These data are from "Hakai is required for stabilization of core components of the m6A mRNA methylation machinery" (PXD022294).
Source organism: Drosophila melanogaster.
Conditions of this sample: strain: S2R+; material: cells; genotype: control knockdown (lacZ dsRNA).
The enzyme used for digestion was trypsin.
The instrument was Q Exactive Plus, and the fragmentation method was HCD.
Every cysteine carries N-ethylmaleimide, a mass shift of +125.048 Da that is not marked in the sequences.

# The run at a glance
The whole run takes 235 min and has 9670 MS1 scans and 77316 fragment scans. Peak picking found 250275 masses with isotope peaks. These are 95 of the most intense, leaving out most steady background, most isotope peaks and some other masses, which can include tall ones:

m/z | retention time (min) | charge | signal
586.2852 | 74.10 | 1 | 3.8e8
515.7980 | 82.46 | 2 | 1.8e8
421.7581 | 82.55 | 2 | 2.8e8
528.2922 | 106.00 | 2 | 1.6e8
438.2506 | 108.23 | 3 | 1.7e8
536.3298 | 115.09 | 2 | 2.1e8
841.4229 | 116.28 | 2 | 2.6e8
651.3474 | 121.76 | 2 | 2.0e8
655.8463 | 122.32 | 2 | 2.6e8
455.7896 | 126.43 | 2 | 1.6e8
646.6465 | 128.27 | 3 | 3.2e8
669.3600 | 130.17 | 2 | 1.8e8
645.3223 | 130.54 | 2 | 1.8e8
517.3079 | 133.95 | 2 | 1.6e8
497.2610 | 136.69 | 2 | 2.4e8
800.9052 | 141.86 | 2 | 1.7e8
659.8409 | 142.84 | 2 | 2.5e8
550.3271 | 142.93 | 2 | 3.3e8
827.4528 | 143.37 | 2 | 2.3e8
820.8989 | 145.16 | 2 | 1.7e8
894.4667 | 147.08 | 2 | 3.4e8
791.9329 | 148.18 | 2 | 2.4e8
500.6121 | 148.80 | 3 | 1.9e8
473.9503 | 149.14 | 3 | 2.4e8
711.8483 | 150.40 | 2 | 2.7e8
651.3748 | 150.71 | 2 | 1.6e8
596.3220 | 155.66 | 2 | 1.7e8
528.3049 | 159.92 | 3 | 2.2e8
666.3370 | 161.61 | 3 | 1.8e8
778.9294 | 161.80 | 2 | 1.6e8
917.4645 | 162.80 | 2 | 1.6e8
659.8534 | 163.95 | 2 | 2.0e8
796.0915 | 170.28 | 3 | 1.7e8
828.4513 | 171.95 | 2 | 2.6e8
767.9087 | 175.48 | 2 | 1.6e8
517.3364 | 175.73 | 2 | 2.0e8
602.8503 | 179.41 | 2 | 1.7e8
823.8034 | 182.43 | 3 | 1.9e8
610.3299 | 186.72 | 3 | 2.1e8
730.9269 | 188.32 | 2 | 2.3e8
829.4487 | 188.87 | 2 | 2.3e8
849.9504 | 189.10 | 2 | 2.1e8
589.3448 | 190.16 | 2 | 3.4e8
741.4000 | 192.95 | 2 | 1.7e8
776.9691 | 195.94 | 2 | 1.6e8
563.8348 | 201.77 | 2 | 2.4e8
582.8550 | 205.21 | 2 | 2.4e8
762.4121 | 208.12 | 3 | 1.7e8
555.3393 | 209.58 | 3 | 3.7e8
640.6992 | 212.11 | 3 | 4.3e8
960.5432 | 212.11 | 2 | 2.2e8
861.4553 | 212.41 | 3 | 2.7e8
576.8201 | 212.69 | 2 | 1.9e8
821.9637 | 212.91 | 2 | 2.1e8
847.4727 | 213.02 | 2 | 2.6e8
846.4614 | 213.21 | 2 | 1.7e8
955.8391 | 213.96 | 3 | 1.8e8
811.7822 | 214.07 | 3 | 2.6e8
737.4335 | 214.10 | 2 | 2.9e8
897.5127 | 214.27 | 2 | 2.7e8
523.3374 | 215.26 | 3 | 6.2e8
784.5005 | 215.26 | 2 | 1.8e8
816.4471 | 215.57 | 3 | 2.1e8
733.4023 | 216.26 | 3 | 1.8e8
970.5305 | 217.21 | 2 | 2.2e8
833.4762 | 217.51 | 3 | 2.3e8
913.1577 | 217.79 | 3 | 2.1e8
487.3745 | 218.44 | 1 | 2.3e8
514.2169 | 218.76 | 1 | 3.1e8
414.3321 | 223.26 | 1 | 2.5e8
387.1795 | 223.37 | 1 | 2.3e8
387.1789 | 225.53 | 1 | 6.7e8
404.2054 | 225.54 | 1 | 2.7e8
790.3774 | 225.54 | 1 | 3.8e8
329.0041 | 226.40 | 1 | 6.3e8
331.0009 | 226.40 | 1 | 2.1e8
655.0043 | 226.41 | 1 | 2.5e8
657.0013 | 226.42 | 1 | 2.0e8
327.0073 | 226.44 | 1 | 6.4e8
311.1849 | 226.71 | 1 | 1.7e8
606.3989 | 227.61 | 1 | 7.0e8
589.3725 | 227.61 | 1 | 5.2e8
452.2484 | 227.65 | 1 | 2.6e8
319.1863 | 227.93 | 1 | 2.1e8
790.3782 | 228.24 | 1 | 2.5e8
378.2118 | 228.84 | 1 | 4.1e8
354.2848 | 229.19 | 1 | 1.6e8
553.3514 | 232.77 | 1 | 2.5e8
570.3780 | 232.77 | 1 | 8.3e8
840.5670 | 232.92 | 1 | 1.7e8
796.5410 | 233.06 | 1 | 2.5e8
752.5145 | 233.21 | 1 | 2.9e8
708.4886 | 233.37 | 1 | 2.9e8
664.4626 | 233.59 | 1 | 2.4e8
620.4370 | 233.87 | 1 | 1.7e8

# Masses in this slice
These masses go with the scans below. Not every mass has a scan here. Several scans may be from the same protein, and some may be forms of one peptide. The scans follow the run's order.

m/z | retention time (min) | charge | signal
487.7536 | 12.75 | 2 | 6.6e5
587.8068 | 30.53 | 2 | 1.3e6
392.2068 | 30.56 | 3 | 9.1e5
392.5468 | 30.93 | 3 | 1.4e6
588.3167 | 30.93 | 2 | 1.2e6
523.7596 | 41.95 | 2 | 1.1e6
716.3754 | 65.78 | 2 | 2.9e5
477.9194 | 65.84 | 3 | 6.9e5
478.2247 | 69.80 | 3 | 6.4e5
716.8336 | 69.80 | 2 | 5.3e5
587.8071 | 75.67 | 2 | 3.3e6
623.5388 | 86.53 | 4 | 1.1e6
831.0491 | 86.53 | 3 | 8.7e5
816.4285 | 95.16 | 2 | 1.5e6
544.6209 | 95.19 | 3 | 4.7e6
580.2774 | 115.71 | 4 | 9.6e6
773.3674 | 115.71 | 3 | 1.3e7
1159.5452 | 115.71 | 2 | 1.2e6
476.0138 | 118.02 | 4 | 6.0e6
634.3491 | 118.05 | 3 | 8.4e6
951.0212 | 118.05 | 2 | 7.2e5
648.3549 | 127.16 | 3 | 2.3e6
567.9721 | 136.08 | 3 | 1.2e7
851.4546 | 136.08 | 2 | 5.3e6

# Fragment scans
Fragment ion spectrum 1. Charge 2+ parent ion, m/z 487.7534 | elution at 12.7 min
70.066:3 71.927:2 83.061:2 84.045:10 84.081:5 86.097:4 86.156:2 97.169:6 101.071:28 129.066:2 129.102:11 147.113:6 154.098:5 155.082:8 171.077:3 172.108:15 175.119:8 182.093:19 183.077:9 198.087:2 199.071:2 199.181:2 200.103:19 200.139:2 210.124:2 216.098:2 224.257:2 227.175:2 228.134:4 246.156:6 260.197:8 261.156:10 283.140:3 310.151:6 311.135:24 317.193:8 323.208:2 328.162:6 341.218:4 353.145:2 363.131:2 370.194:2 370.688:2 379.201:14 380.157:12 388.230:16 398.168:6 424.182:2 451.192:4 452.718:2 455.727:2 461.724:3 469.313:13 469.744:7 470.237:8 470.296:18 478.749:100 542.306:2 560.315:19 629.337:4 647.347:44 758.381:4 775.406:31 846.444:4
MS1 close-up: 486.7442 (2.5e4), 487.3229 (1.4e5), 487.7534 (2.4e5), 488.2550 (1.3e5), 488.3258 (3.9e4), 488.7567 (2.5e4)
Ion assignments: imm(Q-NH3) 84.045 | a1 101.071 | a2 172.108 | y1 175.119 | b2-H2O 182.093 | b2-NH3 183.077 | int(QS-H2O) 198.087 | b2 200.103 | int(QS) 216.098 | y2 246.156 | b3-H2O 310.151 | b3-NH3 311.135 | y3 317.193 | b3 328.162 | y8-H2O++ 379.201 | y4 388.230 | b4-NH3 398.168 | precursor-H2O++ 478.749 | y6-H2O 542.306 | y6 560.315 | y7-H2O 629.337 | y7 647.347 | y8-NH3 758.381 | y8 775.406 | y9 846.444
Best hit: QAQSATAAAR, almost certain, 99%

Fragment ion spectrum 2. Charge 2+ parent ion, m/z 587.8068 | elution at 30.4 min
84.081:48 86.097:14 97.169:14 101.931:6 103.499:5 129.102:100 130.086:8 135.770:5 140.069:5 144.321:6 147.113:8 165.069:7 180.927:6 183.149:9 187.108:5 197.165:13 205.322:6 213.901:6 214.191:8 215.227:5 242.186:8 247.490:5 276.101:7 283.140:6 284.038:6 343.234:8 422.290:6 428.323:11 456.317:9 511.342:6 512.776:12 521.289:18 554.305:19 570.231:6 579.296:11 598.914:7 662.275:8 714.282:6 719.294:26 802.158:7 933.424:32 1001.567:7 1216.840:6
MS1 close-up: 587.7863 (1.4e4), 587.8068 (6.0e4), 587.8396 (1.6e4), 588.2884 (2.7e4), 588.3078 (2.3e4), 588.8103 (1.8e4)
Ion assignments: imm(K-NH3) 84.081 | imm(L/I) 86.097 | a2 214.191 | b2 242.186 | b3 343.234 | a4 428.323 | b4 456.317 | b11-NH3++ 512.776 | b11++ 521.289 | precursor-NH3++ 579.296 | y7 662.275 | y8 719.294 | y10 933.424
Best hit: KITIGGGGNKDD, highly likely, 90%

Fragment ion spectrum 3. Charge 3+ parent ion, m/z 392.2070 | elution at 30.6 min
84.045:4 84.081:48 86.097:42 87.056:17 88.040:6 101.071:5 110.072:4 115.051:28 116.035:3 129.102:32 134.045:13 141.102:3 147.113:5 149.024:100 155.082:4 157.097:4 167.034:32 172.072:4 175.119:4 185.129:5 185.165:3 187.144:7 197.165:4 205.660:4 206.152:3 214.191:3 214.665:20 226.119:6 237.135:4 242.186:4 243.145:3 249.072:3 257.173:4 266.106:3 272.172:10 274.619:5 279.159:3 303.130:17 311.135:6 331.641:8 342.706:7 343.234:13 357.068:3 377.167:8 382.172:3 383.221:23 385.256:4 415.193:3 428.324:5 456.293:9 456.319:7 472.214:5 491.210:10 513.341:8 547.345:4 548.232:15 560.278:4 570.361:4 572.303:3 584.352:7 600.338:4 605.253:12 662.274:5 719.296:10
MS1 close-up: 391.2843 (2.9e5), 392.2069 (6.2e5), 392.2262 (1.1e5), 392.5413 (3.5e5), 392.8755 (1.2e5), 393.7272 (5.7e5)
Same neutral mass as scan 2, in a different charge state and at about the same time. Recurring here: scan 2's b2, b3, b4, y7 and y8.
Ion assignments: imm(K-NH3) 84.081 | imm(L/I) 86.097 | imm(N) 87.056 | imm(D) 88.040 | y1-H2O 116.035 | y1 134.045 | int(GGG) 172.072 | a2 214.191 | b2 242.186 | y2 249.072 | b5++ 257.173 | y5-NH3++ 266.106 | y5++ 274.619 | y6++ 303.130 | y7++ 331.641 | b8++ 342.706 | b3 343.234 | y3 377.167 | int(GNKD) 415.193 | a4 428.324 | b4 456.319 | y4 491.210 | b5 513.341 | y5 548.232 | b6 570.361 | y6 605.253 | y7 662.274 | y8 719.296
Best hit: KITIGGGGNKDD, almost certain, 99%

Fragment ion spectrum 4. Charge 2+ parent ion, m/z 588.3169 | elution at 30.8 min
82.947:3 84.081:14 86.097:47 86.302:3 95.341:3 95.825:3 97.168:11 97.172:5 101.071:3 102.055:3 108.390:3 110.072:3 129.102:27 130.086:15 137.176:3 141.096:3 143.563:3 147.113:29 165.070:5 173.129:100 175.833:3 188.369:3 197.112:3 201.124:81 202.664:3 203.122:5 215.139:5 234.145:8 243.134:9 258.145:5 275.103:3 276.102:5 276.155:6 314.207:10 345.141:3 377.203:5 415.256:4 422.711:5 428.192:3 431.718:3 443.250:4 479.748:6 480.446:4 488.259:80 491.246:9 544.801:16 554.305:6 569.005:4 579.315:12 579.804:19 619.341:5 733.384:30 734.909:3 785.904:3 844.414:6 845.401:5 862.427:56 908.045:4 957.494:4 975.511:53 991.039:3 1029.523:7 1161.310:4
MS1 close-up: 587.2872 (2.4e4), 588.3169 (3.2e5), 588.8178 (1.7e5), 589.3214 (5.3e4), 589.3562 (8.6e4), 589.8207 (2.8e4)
Ion assignments: imm(K-NH3) 84.081 | imm(L/I) 86.097 | imm(E) 102.055 | y1-H2O 129.102 | y1-NH3 130.086 | y1 147.113 | a2 173.129 | b2 201.124 | int(LE-CO) 215.139 | int(LE) 243.134 | y2-H2O 258.145 | y2 276.155 | b3 314.207 | int(NTE) 345.141 | y3 377.203 | a4 415.256 | y7-H2O++ 422.711 | y7++ 431.718 | b4 443.250 | y8-NH3++ 479.748 | y8++ 488.259 | y4 491.246 | y9++ 544.801 | precursor-H2O++ 579.315 | precursor-NH3++ 579.804 | y5 619.341 | y6 733.384 | y7-H2O 844.414 | y7-NH3 845.401 | y7 862.427 | y8-H2O 957.494 | y8 975.511 | b9 1029.523
Best hit: SLLENKNTEK, almost certain, 99%

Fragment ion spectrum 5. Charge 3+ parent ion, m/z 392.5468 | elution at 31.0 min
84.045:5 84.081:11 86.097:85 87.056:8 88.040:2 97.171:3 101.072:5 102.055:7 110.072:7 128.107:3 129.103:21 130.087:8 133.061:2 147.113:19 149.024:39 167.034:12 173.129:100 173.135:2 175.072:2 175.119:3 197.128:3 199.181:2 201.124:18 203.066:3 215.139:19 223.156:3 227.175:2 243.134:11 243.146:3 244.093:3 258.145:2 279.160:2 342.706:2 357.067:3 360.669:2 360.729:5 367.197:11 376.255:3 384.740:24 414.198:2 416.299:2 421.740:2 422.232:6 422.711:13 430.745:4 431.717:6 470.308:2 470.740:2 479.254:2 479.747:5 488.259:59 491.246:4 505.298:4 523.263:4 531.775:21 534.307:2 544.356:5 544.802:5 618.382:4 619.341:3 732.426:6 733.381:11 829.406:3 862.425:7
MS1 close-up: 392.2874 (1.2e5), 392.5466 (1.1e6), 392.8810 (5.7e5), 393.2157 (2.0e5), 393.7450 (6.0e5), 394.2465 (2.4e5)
Same neutral mass as scan 4, at another charge and at about the same time. Recurring here: scan 4's y1, y4, y5, y6, y7, y7++, y8++ and y9++.
Ion assignments: imm(E-H2O) 84.045 | imm(K-NH3) 84.081 | imm(L/I) 86.097 | imm(N) 87.056 | imm(E) 102.055 | y1-H2O 129.103 | y1-NH3 130.087 | y1 147.113 | a2 173.129 | int(LL-CO) 199.181 | b2 201.124 | int(LE-CO) 215.139 | int(LL) 227.175 | int(LE) 243.134 | int(NK) 243.146 | int(EN) 244.093 | y2-H2O 258.145 | y6++ 367.197 | y7-H2O++ 422.711 | y7++ 431.717 | y8-H2O++ 479.254 | y8-NH3++ 479.747 | y8++ 488.259 | y4 491.246 | y9++ 544.802 | y5 619.341 | y6 733.381 | y7 862.425
Best hit: SLLENKNTEK, almost certain, 99%

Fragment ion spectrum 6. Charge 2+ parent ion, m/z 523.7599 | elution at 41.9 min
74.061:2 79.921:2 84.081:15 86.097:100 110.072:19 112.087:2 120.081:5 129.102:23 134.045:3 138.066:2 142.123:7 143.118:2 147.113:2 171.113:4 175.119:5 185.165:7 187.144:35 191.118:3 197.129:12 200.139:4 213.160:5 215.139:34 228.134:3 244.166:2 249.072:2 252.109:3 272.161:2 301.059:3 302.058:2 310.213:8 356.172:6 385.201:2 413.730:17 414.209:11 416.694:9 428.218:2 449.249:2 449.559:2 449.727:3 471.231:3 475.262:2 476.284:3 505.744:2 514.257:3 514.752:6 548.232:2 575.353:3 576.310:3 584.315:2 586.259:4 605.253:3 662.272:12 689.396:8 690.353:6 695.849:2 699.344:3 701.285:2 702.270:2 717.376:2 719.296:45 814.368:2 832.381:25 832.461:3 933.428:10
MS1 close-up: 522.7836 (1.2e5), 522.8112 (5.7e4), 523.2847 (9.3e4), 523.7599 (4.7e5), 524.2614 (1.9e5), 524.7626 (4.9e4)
Against scan 2, the neutral mass is about 128.09 Da lighter. Shared peaks include that scan's y7, y8 and y10. Moved by the same mass: scan 2's b3 to 215.139 (b2 here).
Ion assignments: imm(T) 74.061 | imm(K-NH3) 84.081 | imm(L/I) 86.097 | y1 134.045 | int(IG-CO) 143.118 | int(IG) 171.113 | a2 187.144 | b2-H2O 197.129 | b2 215.139 | int(IGG) 228.134 | y2 249.072 | int(TIG) 272.161 | b3-H2O 310.213 | y9++ 416.694 | precursor-H2O++ 514.752 | y5 548.232 | y6 605.253 | y7 662.272 | y8-H2O 701.285 | y8-NH3 702.270 | y8 719.296 | y9-H2O 814.368 | y9 832.381 | y10 933.428
Best hit: ITIGGGGNKDD, almost certain, 99%

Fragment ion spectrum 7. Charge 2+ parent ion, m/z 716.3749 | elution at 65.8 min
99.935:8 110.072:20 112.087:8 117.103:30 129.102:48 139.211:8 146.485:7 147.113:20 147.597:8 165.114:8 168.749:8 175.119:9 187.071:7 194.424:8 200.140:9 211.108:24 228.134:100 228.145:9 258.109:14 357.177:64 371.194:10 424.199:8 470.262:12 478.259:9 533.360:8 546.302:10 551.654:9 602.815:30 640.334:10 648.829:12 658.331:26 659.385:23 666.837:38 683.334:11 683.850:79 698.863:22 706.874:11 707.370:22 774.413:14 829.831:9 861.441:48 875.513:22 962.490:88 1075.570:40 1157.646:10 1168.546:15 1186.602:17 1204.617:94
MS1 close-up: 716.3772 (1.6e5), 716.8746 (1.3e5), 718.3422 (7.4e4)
Ion assignments: imm(R-NH3) 112.087 | y1-H2O 129.102 | y1 147.113 | a2 200.140 | b2-NH3 211.108 | b2 228.134 | int(QE) 258.109 | b3 357.177 | int(QEL) 371.194 | b4 470.262 | y4 546.302 | y10++ 602.815 | b6-H2O 640.334 | y5 659.385 | y11++ 666.837 | precursor-H2O++ 707.370 | y6 774.413 | y7 861.441 | y8 962.490 | y9 1075.570 | y10-H2O 1186.602 | y10 1204.617
Best hit: VQELTSDLNREK, almost certain, 99%

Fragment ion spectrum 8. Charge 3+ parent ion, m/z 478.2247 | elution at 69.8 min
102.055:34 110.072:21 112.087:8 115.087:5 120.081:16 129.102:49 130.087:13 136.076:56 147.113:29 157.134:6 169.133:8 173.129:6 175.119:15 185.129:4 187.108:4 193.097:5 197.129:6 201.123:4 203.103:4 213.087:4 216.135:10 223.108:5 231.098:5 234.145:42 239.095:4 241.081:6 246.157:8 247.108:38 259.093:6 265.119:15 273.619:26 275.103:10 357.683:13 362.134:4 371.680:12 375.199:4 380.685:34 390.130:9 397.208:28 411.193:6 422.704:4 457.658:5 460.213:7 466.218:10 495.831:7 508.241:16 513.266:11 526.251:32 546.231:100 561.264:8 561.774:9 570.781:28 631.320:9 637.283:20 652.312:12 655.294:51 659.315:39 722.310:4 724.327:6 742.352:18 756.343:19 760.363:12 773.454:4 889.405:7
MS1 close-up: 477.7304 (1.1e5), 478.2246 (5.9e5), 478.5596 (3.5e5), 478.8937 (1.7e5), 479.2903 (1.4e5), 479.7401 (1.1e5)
Ion assignments: a1 102.055 | imm(R-NH3) 112.087 | y1-H2O 129.102 | y1-NH3 130.087 | imm(Y) 136.076 | y1 147.113 | int(TE-CO) 203.103 | int(TE-H2O) 213.087 | y2-H2O 216.135 | int(TE) 231.098 | y2 234.145 | int(EE-H2O) 241.081 | int(EE) 259.093 | a2 265.119 | b4-H2O++ 273.619 | b2-H2O 275.103 | b6-H2O++ 380.685 | b3-H2O 390.130 | y3 397.208 | y4-H2O 508.241 | y8++ 513.266 | y4 526.251 | b4-H2O 546.231 | y9-H2O++ 561.774 | y9++ 570.781 | y5-H2O 637.283 | y10++ 652.312 | y5 655.294 | b5-H2O 659.315 | y6 756.343 | b6-H2O 760.363 | b7-H2O 889.405
Best hit: EYDRLTEEYSK, almost certain, 99%

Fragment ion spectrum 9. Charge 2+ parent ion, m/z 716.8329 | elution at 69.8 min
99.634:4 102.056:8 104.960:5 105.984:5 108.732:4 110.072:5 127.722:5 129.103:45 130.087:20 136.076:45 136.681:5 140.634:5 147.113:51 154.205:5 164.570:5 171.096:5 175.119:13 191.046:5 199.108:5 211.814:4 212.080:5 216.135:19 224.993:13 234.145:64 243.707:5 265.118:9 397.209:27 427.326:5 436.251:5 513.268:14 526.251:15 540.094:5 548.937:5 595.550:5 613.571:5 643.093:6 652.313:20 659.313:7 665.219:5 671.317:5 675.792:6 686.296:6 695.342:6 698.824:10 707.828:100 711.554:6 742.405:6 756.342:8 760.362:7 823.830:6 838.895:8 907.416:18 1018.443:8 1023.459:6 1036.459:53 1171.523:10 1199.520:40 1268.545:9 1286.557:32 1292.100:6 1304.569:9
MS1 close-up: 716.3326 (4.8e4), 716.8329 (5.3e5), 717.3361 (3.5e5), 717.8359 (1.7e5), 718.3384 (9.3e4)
Same neutral mass as scan 8, at another charge and at about the same time. The peaks in common include that scan's y1, y2, y3, y4, y6, y8++ and y10++.
Ion assignments: a1 102.056 | y1-H2O 129.103 | y1-NH3 130.087 | imm(Y) 136.076 | y1 147.113 | y2-H2O 216.135 | y2 234.145 | a2 265.118 | y3 397.209 | y8++ 513.268 | y4 526.251 | y10++ 652.313 | b5-H2O 659.313 | precursor-H2O++ 707.828 | y6 756.342 | b6-H2O 760.362 | b7 907.416 | b8-H2O 1018.443 | b8 1036.459 | a9 1171.523 | b9 1199.520 | b10-H2O 1268.545 | b10 1286.557
Best hit: EYDRLTEEYSK, almost certain, 99%

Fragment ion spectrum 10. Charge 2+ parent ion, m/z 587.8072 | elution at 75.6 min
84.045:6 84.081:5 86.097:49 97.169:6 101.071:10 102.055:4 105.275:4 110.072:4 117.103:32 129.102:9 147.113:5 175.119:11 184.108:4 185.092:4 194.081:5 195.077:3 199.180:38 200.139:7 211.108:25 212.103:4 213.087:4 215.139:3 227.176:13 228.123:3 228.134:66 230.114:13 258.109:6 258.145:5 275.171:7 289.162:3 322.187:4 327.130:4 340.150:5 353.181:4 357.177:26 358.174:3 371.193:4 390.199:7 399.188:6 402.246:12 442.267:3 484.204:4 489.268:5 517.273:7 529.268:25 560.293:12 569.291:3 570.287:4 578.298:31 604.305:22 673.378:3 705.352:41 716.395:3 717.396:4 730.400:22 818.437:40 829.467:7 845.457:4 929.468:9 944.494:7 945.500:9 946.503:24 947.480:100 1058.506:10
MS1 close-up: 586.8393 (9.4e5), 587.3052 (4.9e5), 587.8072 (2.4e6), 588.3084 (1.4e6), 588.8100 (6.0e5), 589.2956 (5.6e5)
Relative to scan 7, this peptide measures about 257.14 Da lighter. Shared peaks include that scan's b2 and b3. Moved by the same mass: that scan's y4 to 289.162 (y2 here), y5 to 402.246 (y3 here), y6 to 517.273 (y4 here), y7 to 604.305 (y5 here), y8 to 705.352 (y6 here).
Ion assignments: imm(E-H2O) 84.045 | imm(L/I) 86.097 | imm(Q) 101.071 | imm(E) 102.055 | y1 175.119 | a2 200.139 | b2-NH3 211.108 | int(LT) 215.139 | b2 228.134 | int(QE-CO) 230.114 | int(QE) 258.109 | y2 289.162 | b3-NH3 340.150 | y6++ 353.181 | b3 357.177 | int(QEL) 371.193 | y3 402.246 | y4 517.273 | y9-H2O++ 529.268 | y5 604.305 | y6 705.352 | y7 818.437 | y8-H2O 929.468 | y8 947.480 | y9-NH3 1058.506
Best hit: VQELTSDLNR, almost certain, 99%

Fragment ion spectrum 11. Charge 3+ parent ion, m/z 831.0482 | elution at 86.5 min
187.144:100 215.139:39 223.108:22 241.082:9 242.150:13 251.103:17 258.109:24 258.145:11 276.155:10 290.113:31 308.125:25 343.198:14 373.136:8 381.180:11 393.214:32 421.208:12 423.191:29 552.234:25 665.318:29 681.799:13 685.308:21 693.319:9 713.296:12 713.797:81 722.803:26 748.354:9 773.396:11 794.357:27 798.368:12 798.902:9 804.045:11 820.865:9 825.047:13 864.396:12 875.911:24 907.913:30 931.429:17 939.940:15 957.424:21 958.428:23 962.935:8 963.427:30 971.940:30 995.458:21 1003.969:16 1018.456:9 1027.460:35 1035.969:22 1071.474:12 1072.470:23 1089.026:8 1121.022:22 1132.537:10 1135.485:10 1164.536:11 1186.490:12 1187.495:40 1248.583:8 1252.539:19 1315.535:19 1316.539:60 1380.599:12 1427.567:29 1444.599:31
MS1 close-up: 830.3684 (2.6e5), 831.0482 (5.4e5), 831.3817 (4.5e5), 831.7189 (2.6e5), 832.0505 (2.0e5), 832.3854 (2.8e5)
Ion assignments: a2 223.108 | b2 251.103 | int(SGL) 258.145 | b3-H2O 290.113 | b3 308.125 | y3 381.180 | a4 393.214 | b4 421.208 | y11++ 693.319 | y13-H2O++ 798.368 | precursor-H2O+++ 825.047 | y14++ 864.396 | y15-CH4SO++ 875.911 | y15++ 907.913 | y16-CH4SO++ 939.940 | y16-H2O++ 962.935 | y16-NH3++ 963.427 | y16++ 971.940 | y17-CH4SO++ 1003.969 | y17-NH3++ 1027.460 | y17++ 1035.969 | y19-CH4SO++ 1089.026 | y19++ 1121.022 | y20-CH4SO++ 1132.537 | y9 1135.485 | y20++ 1164.536
Best hit: YSGLQQSNEVHLNVEM[+15.9949]QHSM[+15.9949]K, almost certain, 99%

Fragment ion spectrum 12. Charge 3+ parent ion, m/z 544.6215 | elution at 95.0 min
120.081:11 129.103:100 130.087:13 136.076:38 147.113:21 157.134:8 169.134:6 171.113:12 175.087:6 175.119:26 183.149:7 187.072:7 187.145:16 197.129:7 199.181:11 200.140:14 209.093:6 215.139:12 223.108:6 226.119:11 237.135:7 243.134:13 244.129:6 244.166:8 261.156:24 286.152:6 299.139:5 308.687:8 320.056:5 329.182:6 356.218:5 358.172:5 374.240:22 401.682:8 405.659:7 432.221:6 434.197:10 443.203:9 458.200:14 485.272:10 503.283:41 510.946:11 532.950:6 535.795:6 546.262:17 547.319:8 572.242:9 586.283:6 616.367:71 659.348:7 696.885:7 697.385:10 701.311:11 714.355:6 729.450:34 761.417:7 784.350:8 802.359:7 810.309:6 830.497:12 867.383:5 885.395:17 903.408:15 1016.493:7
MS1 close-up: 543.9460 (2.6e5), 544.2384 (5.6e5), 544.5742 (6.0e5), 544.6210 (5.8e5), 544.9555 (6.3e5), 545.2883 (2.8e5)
Ion assignments: y1-H2O 129.103 | y1-NH3 130.087 | y1 147.113 | int(GE) 187.072 | int(TL-CO) 187.145 | int(TL-H2O) 197.129 | b2 200.140 | int(TL) 215.139 | int(IE) 243.134 | y2-NH3 244.129 | y2 261.156 | y5++ 308.687 | b3 329.182 | int(LIE) 356.218 | y3 374.240 | b8++ 401.682 | b9-H2O++ 443.203 | y4-H2O 485.272 | y4 503.283 | b6 586.283 | y5 616.367 | b7 701.311 | y6 729.450 | b8-H2O 784.350 | b8 802.359 | y7 830.497 | b9-H2O 885.395 | b9 903.408 | b10 1016.493
Best hit: AKEAGEDTTLIELNK, almost certain, 99%

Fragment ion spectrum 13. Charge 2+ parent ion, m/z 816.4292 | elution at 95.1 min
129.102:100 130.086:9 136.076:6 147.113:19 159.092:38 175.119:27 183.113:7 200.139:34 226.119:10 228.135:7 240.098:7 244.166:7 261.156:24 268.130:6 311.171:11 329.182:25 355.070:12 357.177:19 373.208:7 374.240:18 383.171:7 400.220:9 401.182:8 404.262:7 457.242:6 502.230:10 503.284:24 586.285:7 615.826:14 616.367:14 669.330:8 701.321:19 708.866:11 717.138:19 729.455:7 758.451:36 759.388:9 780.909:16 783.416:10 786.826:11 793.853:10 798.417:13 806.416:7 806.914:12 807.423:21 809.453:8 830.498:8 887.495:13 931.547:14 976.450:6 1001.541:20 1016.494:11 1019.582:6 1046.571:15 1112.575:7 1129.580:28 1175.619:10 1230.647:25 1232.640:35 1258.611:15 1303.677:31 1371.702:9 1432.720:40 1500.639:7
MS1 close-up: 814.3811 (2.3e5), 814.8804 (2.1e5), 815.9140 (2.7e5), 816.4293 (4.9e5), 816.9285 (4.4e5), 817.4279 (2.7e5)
The same neutral mass as scan 12, in a different charge state and at about the same time. Recurring here: scan 12's b10, y1, y2, y3, y4, y5, y6 and y7.
Ion assignments: y1-H2O 129.102 | y1-NH3 130.086 | y1 147.113 | b2-NH3 183.113 | b2 200.139 | int(LN) 228.135 | y2 261.156 | b3-H2O 311.171 | b3 329.182 | int(ELN) 357.177 | y3 374.240 | b4 400.220 | b5 457.242 | y4 503.284 | b6 586.285 | y5 616.367 | y6 729.455 | y14++ 780.909 | precursor-H2O++ 807.423 | y7 830.498 | y8 931.547 | b10 1016.494 | y9 1046.571 | b11 1129.580 | y10 1175.619 | y11 1232.640 | b12 1258.611 | y12 1303.677 | b13 1371.702 | y13 1432.720
Best hit: AKEAGEDTTLIELNK, almost certain, 99%

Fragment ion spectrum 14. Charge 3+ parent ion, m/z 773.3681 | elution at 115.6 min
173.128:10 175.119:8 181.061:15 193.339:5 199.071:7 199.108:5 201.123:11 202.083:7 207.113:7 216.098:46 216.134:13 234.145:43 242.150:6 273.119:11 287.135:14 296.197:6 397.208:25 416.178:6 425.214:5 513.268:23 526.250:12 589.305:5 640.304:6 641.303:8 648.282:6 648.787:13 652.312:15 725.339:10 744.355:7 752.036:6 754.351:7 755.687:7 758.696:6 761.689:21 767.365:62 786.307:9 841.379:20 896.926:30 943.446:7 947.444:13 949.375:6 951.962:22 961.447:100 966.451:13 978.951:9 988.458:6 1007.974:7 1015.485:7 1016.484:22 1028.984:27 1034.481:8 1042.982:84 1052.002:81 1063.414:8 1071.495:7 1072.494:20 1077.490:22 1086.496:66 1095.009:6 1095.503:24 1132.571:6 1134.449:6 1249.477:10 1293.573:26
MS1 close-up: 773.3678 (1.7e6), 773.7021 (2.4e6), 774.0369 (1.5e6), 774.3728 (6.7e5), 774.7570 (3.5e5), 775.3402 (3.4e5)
Against scan 8, the neutral mass is about 885.43 Da heavier. Shared peaks include that scan's y2, y3, y4, y8++ and y10++.
Ion assignments: int(SI-CO) 173.128 | b2-NH3 199.071 | y3++ 199.108 | int(SI) 201.123 | b2 216.098 | y2-H2O 216.134 | y2 234.145 | b3 287.135 | y3 397.208 | b4 416.178 | y8++ 513.268 | y4 526.250 | y10++ 652.312 | b12++ 725.339 | y18+++ 744.355 | precursor-H2O+++ 767.365 | b15++ 896.926 | y15-NH3++ 943.446 | y15++ 951.962 | b16++ 961.447 | y16-NH3++ 1007.974 | b9 1015.485 | y16++ 1016.484 | b17++ 1042.982 | y17++ 1052.002 | b18-H2O++ 1077.490 | b18++ 1086.496 | b11 1293.573
Best hit: SQAESINREYDRLTEEYSK, almost certain, 99%

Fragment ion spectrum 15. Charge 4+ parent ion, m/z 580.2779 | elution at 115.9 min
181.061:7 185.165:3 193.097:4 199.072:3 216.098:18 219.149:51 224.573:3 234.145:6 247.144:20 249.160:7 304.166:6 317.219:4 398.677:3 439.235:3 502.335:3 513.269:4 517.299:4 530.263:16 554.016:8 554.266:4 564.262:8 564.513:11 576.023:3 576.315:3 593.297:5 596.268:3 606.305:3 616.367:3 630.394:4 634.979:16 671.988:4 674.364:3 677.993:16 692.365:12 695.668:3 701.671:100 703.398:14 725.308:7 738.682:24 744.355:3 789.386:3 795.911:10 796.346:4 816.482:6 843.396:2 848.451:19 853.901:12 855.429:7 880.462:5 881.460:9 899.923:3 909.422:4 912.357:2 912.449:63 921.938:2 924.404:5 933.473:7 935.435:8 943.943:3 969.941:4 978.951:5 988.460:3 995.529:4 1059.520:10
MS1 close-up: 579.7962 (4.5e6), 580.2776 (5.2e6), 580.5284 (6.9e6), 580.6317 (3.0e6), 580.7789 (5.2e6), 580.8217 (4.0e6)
The same neutral mass as scan 14, in a different charge state and at about the same time. Shared peaks include that scan's b2, y2, y8++ and y18+++.
Ion assignments: b2-NH3 199.072 | b2 216.098 | y2 234.145 | y8++ 513.269 | y12+++ 530.263 | precursor-NH3++++ 576.023 | y15+++ 634.979 | y16+++ 677.993 | y17+++ 701.671 | y18+++ 744.355 | y13-NH3++ 843.396
Best hit: SQAESINREYDRLTEEYSK, highly likely, 90%
Likely co-fragmented peptide: VFGYVM[+15.9949]EGLK, charge 2, m/z 579.80; its peaks: b2 247.144 | b3 304.166 | y3 317.219 | y5 593.297 | y6 692.365 | y7 855.429 | y8 912.449 | y9 1059.520

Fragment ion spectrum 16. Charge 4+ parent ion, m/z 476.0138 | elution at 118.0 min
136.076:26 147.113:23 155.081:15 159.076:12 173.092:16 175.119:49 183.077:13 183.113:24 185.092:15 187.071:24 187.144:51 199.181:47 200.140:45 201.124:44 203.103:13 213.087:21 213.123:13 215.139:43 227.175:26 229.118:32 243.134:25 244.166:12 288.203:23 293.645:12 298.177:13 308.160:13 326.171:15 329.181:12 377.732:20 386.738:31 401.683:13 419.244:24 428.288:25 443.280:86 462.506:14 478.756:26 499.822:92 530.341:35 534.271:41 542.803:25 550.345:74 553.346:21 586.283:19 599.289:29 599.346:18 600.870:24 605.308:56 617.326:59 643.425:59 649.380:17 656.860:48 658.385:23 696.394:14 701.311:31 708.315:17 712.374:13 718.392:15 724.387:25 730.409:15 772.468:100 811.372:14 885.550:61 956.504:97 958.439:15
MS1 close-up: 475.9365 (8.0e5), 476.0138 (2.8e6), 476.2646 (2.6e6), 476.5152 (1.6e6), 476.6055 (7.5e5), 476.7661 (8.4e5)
Relative to scan 13, this peptide measures about 269.18 Da heavier. The peaks in common include that scan's b2, b3 and b6. Shifted by that mass: scan 13's y2 to 530.341 (y4 here), y3 to 643.425 (y5 here), y4 to 772.468 (y6 here), y5 to 885.550 (y7 here).
Ion assignments: int(GE-CO) 159.076 | y1 175.119 | b2-NH3 183.113 | int(TT-H2O) 185.092 | int(GE) 187.071 | int(TL-CO) 187.144 | int(LI-CO) 199.181 | b2 200.140 | int(TT) 203.103 | int(TL) 215.139 | int(LI) 227.175 | int(IE) 243.134 | y2 288.203 | b6++ 293.645 | b3 329.181 | y6-H2O++ 377.732 | y6++ 386.738 | b8++ 401.683 | y7++ 443.280 | y8++ 499.822 | y4 530.341 | y9++ 550.345 | b6 586.283 | y10++ 600.870 | y5 643.425 | y11-H2O++ 649.380 | y11++ 658.385 | b7 701.311 | y6 772.468 | y7 885.550
Best hit: AKEAGEDTTLIELNKLR, almost certain, 99%

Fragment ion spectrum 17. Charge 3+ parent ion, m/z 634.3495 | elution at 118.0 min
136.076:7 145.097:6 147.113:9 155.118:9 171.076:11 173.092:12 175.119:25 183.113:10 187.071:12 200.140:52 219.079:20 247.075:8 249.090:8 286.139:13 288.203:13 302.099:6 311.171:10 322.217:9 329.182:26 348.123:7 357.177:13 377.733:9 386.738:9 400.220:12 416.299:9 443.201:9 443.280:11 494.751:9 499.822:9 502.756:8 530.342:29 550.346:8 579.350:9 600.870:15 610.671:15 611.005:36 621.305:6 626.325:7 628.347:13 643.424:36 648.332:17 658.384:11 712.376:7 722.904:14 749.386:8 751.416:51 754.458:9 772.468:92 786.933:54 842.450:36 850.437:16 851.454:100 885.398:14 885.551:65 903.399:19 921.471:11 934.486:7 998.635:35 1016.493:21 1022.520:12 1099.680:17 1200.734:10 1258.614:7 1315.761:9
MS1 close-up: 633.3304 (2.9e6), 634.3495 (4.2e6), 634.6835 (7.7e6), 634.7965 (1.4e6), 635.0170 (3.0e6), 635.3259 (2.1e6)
Same neutral mass as scan 16, at another charge and at about the same time. The peaks in common include that scan's y6, y6++, y7, y7++, y8++, y9++, y10++ and y11++.
Ion assignments: y1 175.119 | b2-NH3 183.113 | int(GE) 187.071 | b2 200.140 | y2 288.203 | int(GED) 302.099 | b3-H2O 311.171 | y5++ 322.217 | b3 329.182 | int(ELN) 357.177 | y6-H2O++ 377.733 | y6++ 386.738 | b4 400.220 | y3 416.299 | b9-H2O++ 443.201 | y7++ 443.280 | y8++ 499.822 | y4 530.342 | y9++ 550.346 | y10++ 600.870 | y16+++ 610.671 | b12-NH3++ 621.305 | precursor-H2O+++ 628.347 | y5 643.424 | y11++ 658.384 | y12++ 722.904 | y13++ 751.416 | y6-H2O 754.458 | y6 772.468 | y14++ 786.933 | y15-H2O++ 842.450 | y15++ 851.454 | b9-H2O 885.398 | y7 885.551 | b9 903.399 | y8 998.635 | b10 1016.493 | y9 1099.680 | y10 1200.734 | b12 1258.614 | y11 1315.761
Best hit: AKEAGEDTTLIELNKLR, almost certain, 99%
Likely co-fragmented peptide: DMTATLM[+15.9949]DNLK, charge 2, m/z 634.80; its peaks: y1 147.113 | b2 247.075 | b3 348.123 | y6 749.386 | y7 850.437 | y8 921.471 | y9 1022.520

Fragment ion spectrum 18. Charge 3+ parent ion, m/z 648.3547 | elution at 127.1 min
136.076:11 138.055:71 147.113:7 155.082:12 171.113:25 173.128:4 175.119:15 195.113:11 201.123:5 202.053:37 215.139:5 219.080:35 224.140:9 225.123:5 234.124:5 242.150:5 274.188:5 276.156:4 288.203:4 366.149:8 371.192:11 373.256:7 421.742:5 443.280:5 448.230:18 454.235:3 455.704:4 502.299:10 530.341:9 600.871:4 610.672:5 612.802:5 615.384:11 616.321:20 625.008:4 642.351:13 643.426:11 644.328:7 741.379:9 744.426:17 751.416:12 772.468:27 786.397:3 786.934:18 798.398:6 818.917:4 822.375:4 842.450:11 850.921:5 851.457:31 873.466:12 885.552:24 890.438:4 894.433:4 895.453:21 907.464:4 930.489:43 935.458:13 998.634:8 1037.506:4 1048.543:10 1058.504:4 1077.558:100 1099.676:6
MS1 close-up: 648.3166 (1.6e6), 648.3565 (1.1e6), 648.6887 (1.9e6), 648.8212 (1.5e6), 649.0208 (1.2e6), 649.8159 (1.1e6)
Compared with scan 17, this peptide measures about 42.02 Da heavier. The peaks in common include that scan's y7++, y8, y9, y10++, y13++, y14++, y15++ and y16+++. Shifted by that mass: scan 17's b2 to 242.150, b3 to 371.192, b10 to 1058.504.
Ion assignments: y1 175.119 | b2-H2O 224.140 | b2-NH3 225.123 | b2 242.150 | y2 288.203 | b3 371.192 | y7++ 443.280 | y4 530.341 | y10++ 600.871 | y16+++ 610.672 | precursor-H2O+++ 642.351 | y5 643.426 | y13++ 751.416 | y6 772.468 | y14++ 786.934 | y15-H2O++ 842.450 | y15++ 851.457 | y7 885.552 | y8 998.634 | b10 1058.504 | y9 1099.676
Best hit: [+42.0106]-AKEAGEDTTLIELNKLR, highly likely, 85%

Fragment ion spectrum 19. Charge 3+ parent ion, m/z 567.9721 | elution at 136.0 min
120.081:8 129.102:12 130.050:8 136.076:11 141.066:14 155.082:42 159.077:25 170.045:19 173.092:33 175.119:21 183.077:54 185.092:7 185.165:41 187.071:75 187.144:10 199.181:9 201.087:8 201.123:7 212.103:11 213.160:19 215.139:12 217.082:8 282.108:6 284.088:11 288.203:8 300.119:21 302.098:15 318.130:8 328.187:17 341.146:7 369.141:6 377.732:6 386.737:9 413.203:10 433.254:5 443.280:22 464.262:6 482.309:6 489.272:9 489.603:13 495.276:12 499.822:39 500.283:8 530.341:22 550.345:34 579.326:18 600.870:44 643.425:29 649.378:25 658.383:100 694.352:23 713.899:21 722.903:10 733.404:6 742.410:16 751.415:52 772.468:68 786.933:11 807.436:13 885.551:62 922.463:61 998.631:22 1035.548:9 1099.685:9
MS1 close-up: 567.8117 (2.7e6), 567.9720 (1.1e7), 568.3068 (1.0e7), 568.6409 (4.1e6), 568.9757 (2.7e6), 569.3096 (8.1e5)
Relative to scan 16, this peptide measures about 199.13 Da lighter. Recurring here: that scan's y6, y6++, y7, y7++, y8++, y9++, y10++ and y11++.
Ion assignments: int(GE-CO) 159.077 | a2 173.092 | y1 175.119 | b2-H2O 183.077 | int(GE) 187.071 | int(TL-CO) 187.144 | b2 201.087 | int(TL) 215.139 | int(DT) 217.082 | int(GED-H2O) 284.088 | y2 288.203 | int(DTT-H2O) 300.119 | int(GED) 302.098 | int(DTT) 318.130 | b4-H2O 369.141 | y6-H2O++ 377.732 | y6++ 386.737 | y7++ 443.280 | y8++ 499.822 | y4 530.341 | y9++ 550.345 | y10++ 600.870 | y5 643.425 | y11-H2O++ 649.378 | y11++ 658.383 | y12-H2O++ 713.899 | y12++ 722.903 | y13-H2O++ 742.410 | y13++ 751.415 | y6 772.468 | y14++ 786.933 | y7 885.551 | y8 998.631 | y9 1099.685
Best hit: EAGEDTTLIELNKLR, almost certain, 99%

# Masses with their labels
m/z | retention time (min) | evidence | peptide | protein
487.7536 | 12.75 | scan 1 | QAQSATAAAR | Endoplasmic reticulum transmembrane protein (Q9W0M4)
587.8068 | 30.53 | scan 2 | KITIGGGGNKDD | Endoplasmic reticulum transmembrane protein (Q9W0M4)
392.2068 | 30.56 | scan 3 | KITIGGGGNKDD | Endoplasmic reticulum transmembrane protein (Q9W0M4)
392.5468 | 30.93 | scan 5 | SLLENKNTEK | Endoplasmic reticulum transmembrane protein (Q9W0M4)
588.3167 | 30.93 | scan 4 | SLLENKNTEK | Endoplasmic reticulum transmembrane protein (Q9W0M4)
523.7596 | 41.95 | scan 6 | ITIGGGGNKDD | Endoplasmic reticulum transmembrane protein (Q9W0M4)
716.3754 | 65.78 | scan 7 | VQELTSDLNREK | Endoplasmic reticulum transmembrane protein (Q9W0M4)
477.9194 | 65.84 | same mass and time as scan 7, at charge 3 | VQELTSDLNREK | Endoplasmic reticulum transmembrane protein (Q9W0M4)
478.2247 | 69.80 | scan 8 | EYDRLTEEYSK | Endoplasmic reticulum transmembrane protein (Q9W0M4)
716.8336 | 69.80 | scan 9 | EYDRLTEEYSK | Endoplasmic reticulum transmembrane protein (Q9W0M4)
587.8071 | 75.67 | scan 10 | VQELTSDLNR | Endoplasmic reticulum transmembrane protein (Q9W0M4)
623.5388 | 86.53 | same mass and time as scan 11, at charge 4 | YSGLQQSNEVHLNVEM[+15.9949]QHSM[+15.9949]K | Endoplasmic reticulum transmembrane protein (Q9W0M4)
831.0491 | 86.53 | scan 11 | YSGLQQSNEVHLNVEM[+15.9949]QHSM[+15.9949]K | Endoplasmic reticulum transmembrane protein (Q9W0M4)
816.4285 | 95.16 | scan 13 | AKEAGEDTTLIELNK | Endoplasmic reticulum transmembrane protein (Q9W0M4)
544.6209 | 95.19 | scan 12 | AKEAGEDTTLIELNK | Endoplasmic reticulum transmembrane protein (Q9W0M4)
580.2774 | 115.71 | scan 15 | SQAESINREYDRLTEEYSK | Endoplasmic reticulum transmembrane protein (Q9W0M4)
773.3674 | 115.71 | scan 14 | SQAESINREYDRLTEEYSK | Endoplasmic reticulum transmembrane protein (Q9W0M4)
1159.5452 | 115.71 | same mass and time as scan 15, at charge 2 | SQAESINREYDRLTEEYSK | Endoplasmic reticulum transmembrane protein (Q9W0M4)
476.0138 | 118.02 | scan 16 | AKEAGEDTTLIELNKLR | Endoplasmic reticulum transmembrane protein (Q9W0M4)
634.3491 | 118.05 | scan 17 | AKEAGEDTTLIELNKLR | Endoplasmic reticulum transmembrane protein (Q9W0M4)
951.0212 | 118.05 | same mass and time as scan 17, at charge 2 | AKEAGEDTTLIELNKLR | Endoplasmic reticulum transmembrane protein (Q9W0M4)
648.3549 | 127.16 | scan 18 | [+42.0106]-AKEAGEDTTLIELNKLR | Endoplasmic reticulum transmembrane protein (Q9W0M4)
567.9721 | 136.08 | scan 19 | EAGEDTTLIELNKLR | Endoplasmic reticulum transmembrane protein (Q9W0M4)
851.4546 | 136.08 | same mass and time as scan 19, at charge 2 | EAGEDTTLIELNKLR | Endoplasmic reticulum transmembrane protein (Q9W0M4)

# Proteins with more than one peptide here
- Scans 1, 2, 3, 4, 5, 6, 7, 8, 9, 10, 11, 12, 13, 14, 15, 16, 17, 18 and 19: 12 peptides of Endoplasmic reticulum transmembrane protein (Dmel\CG13887, Q9W0M4). These scans cover residues 73-93, 137-173, 176-187, 195-213 and 217-228 of its 228 residues.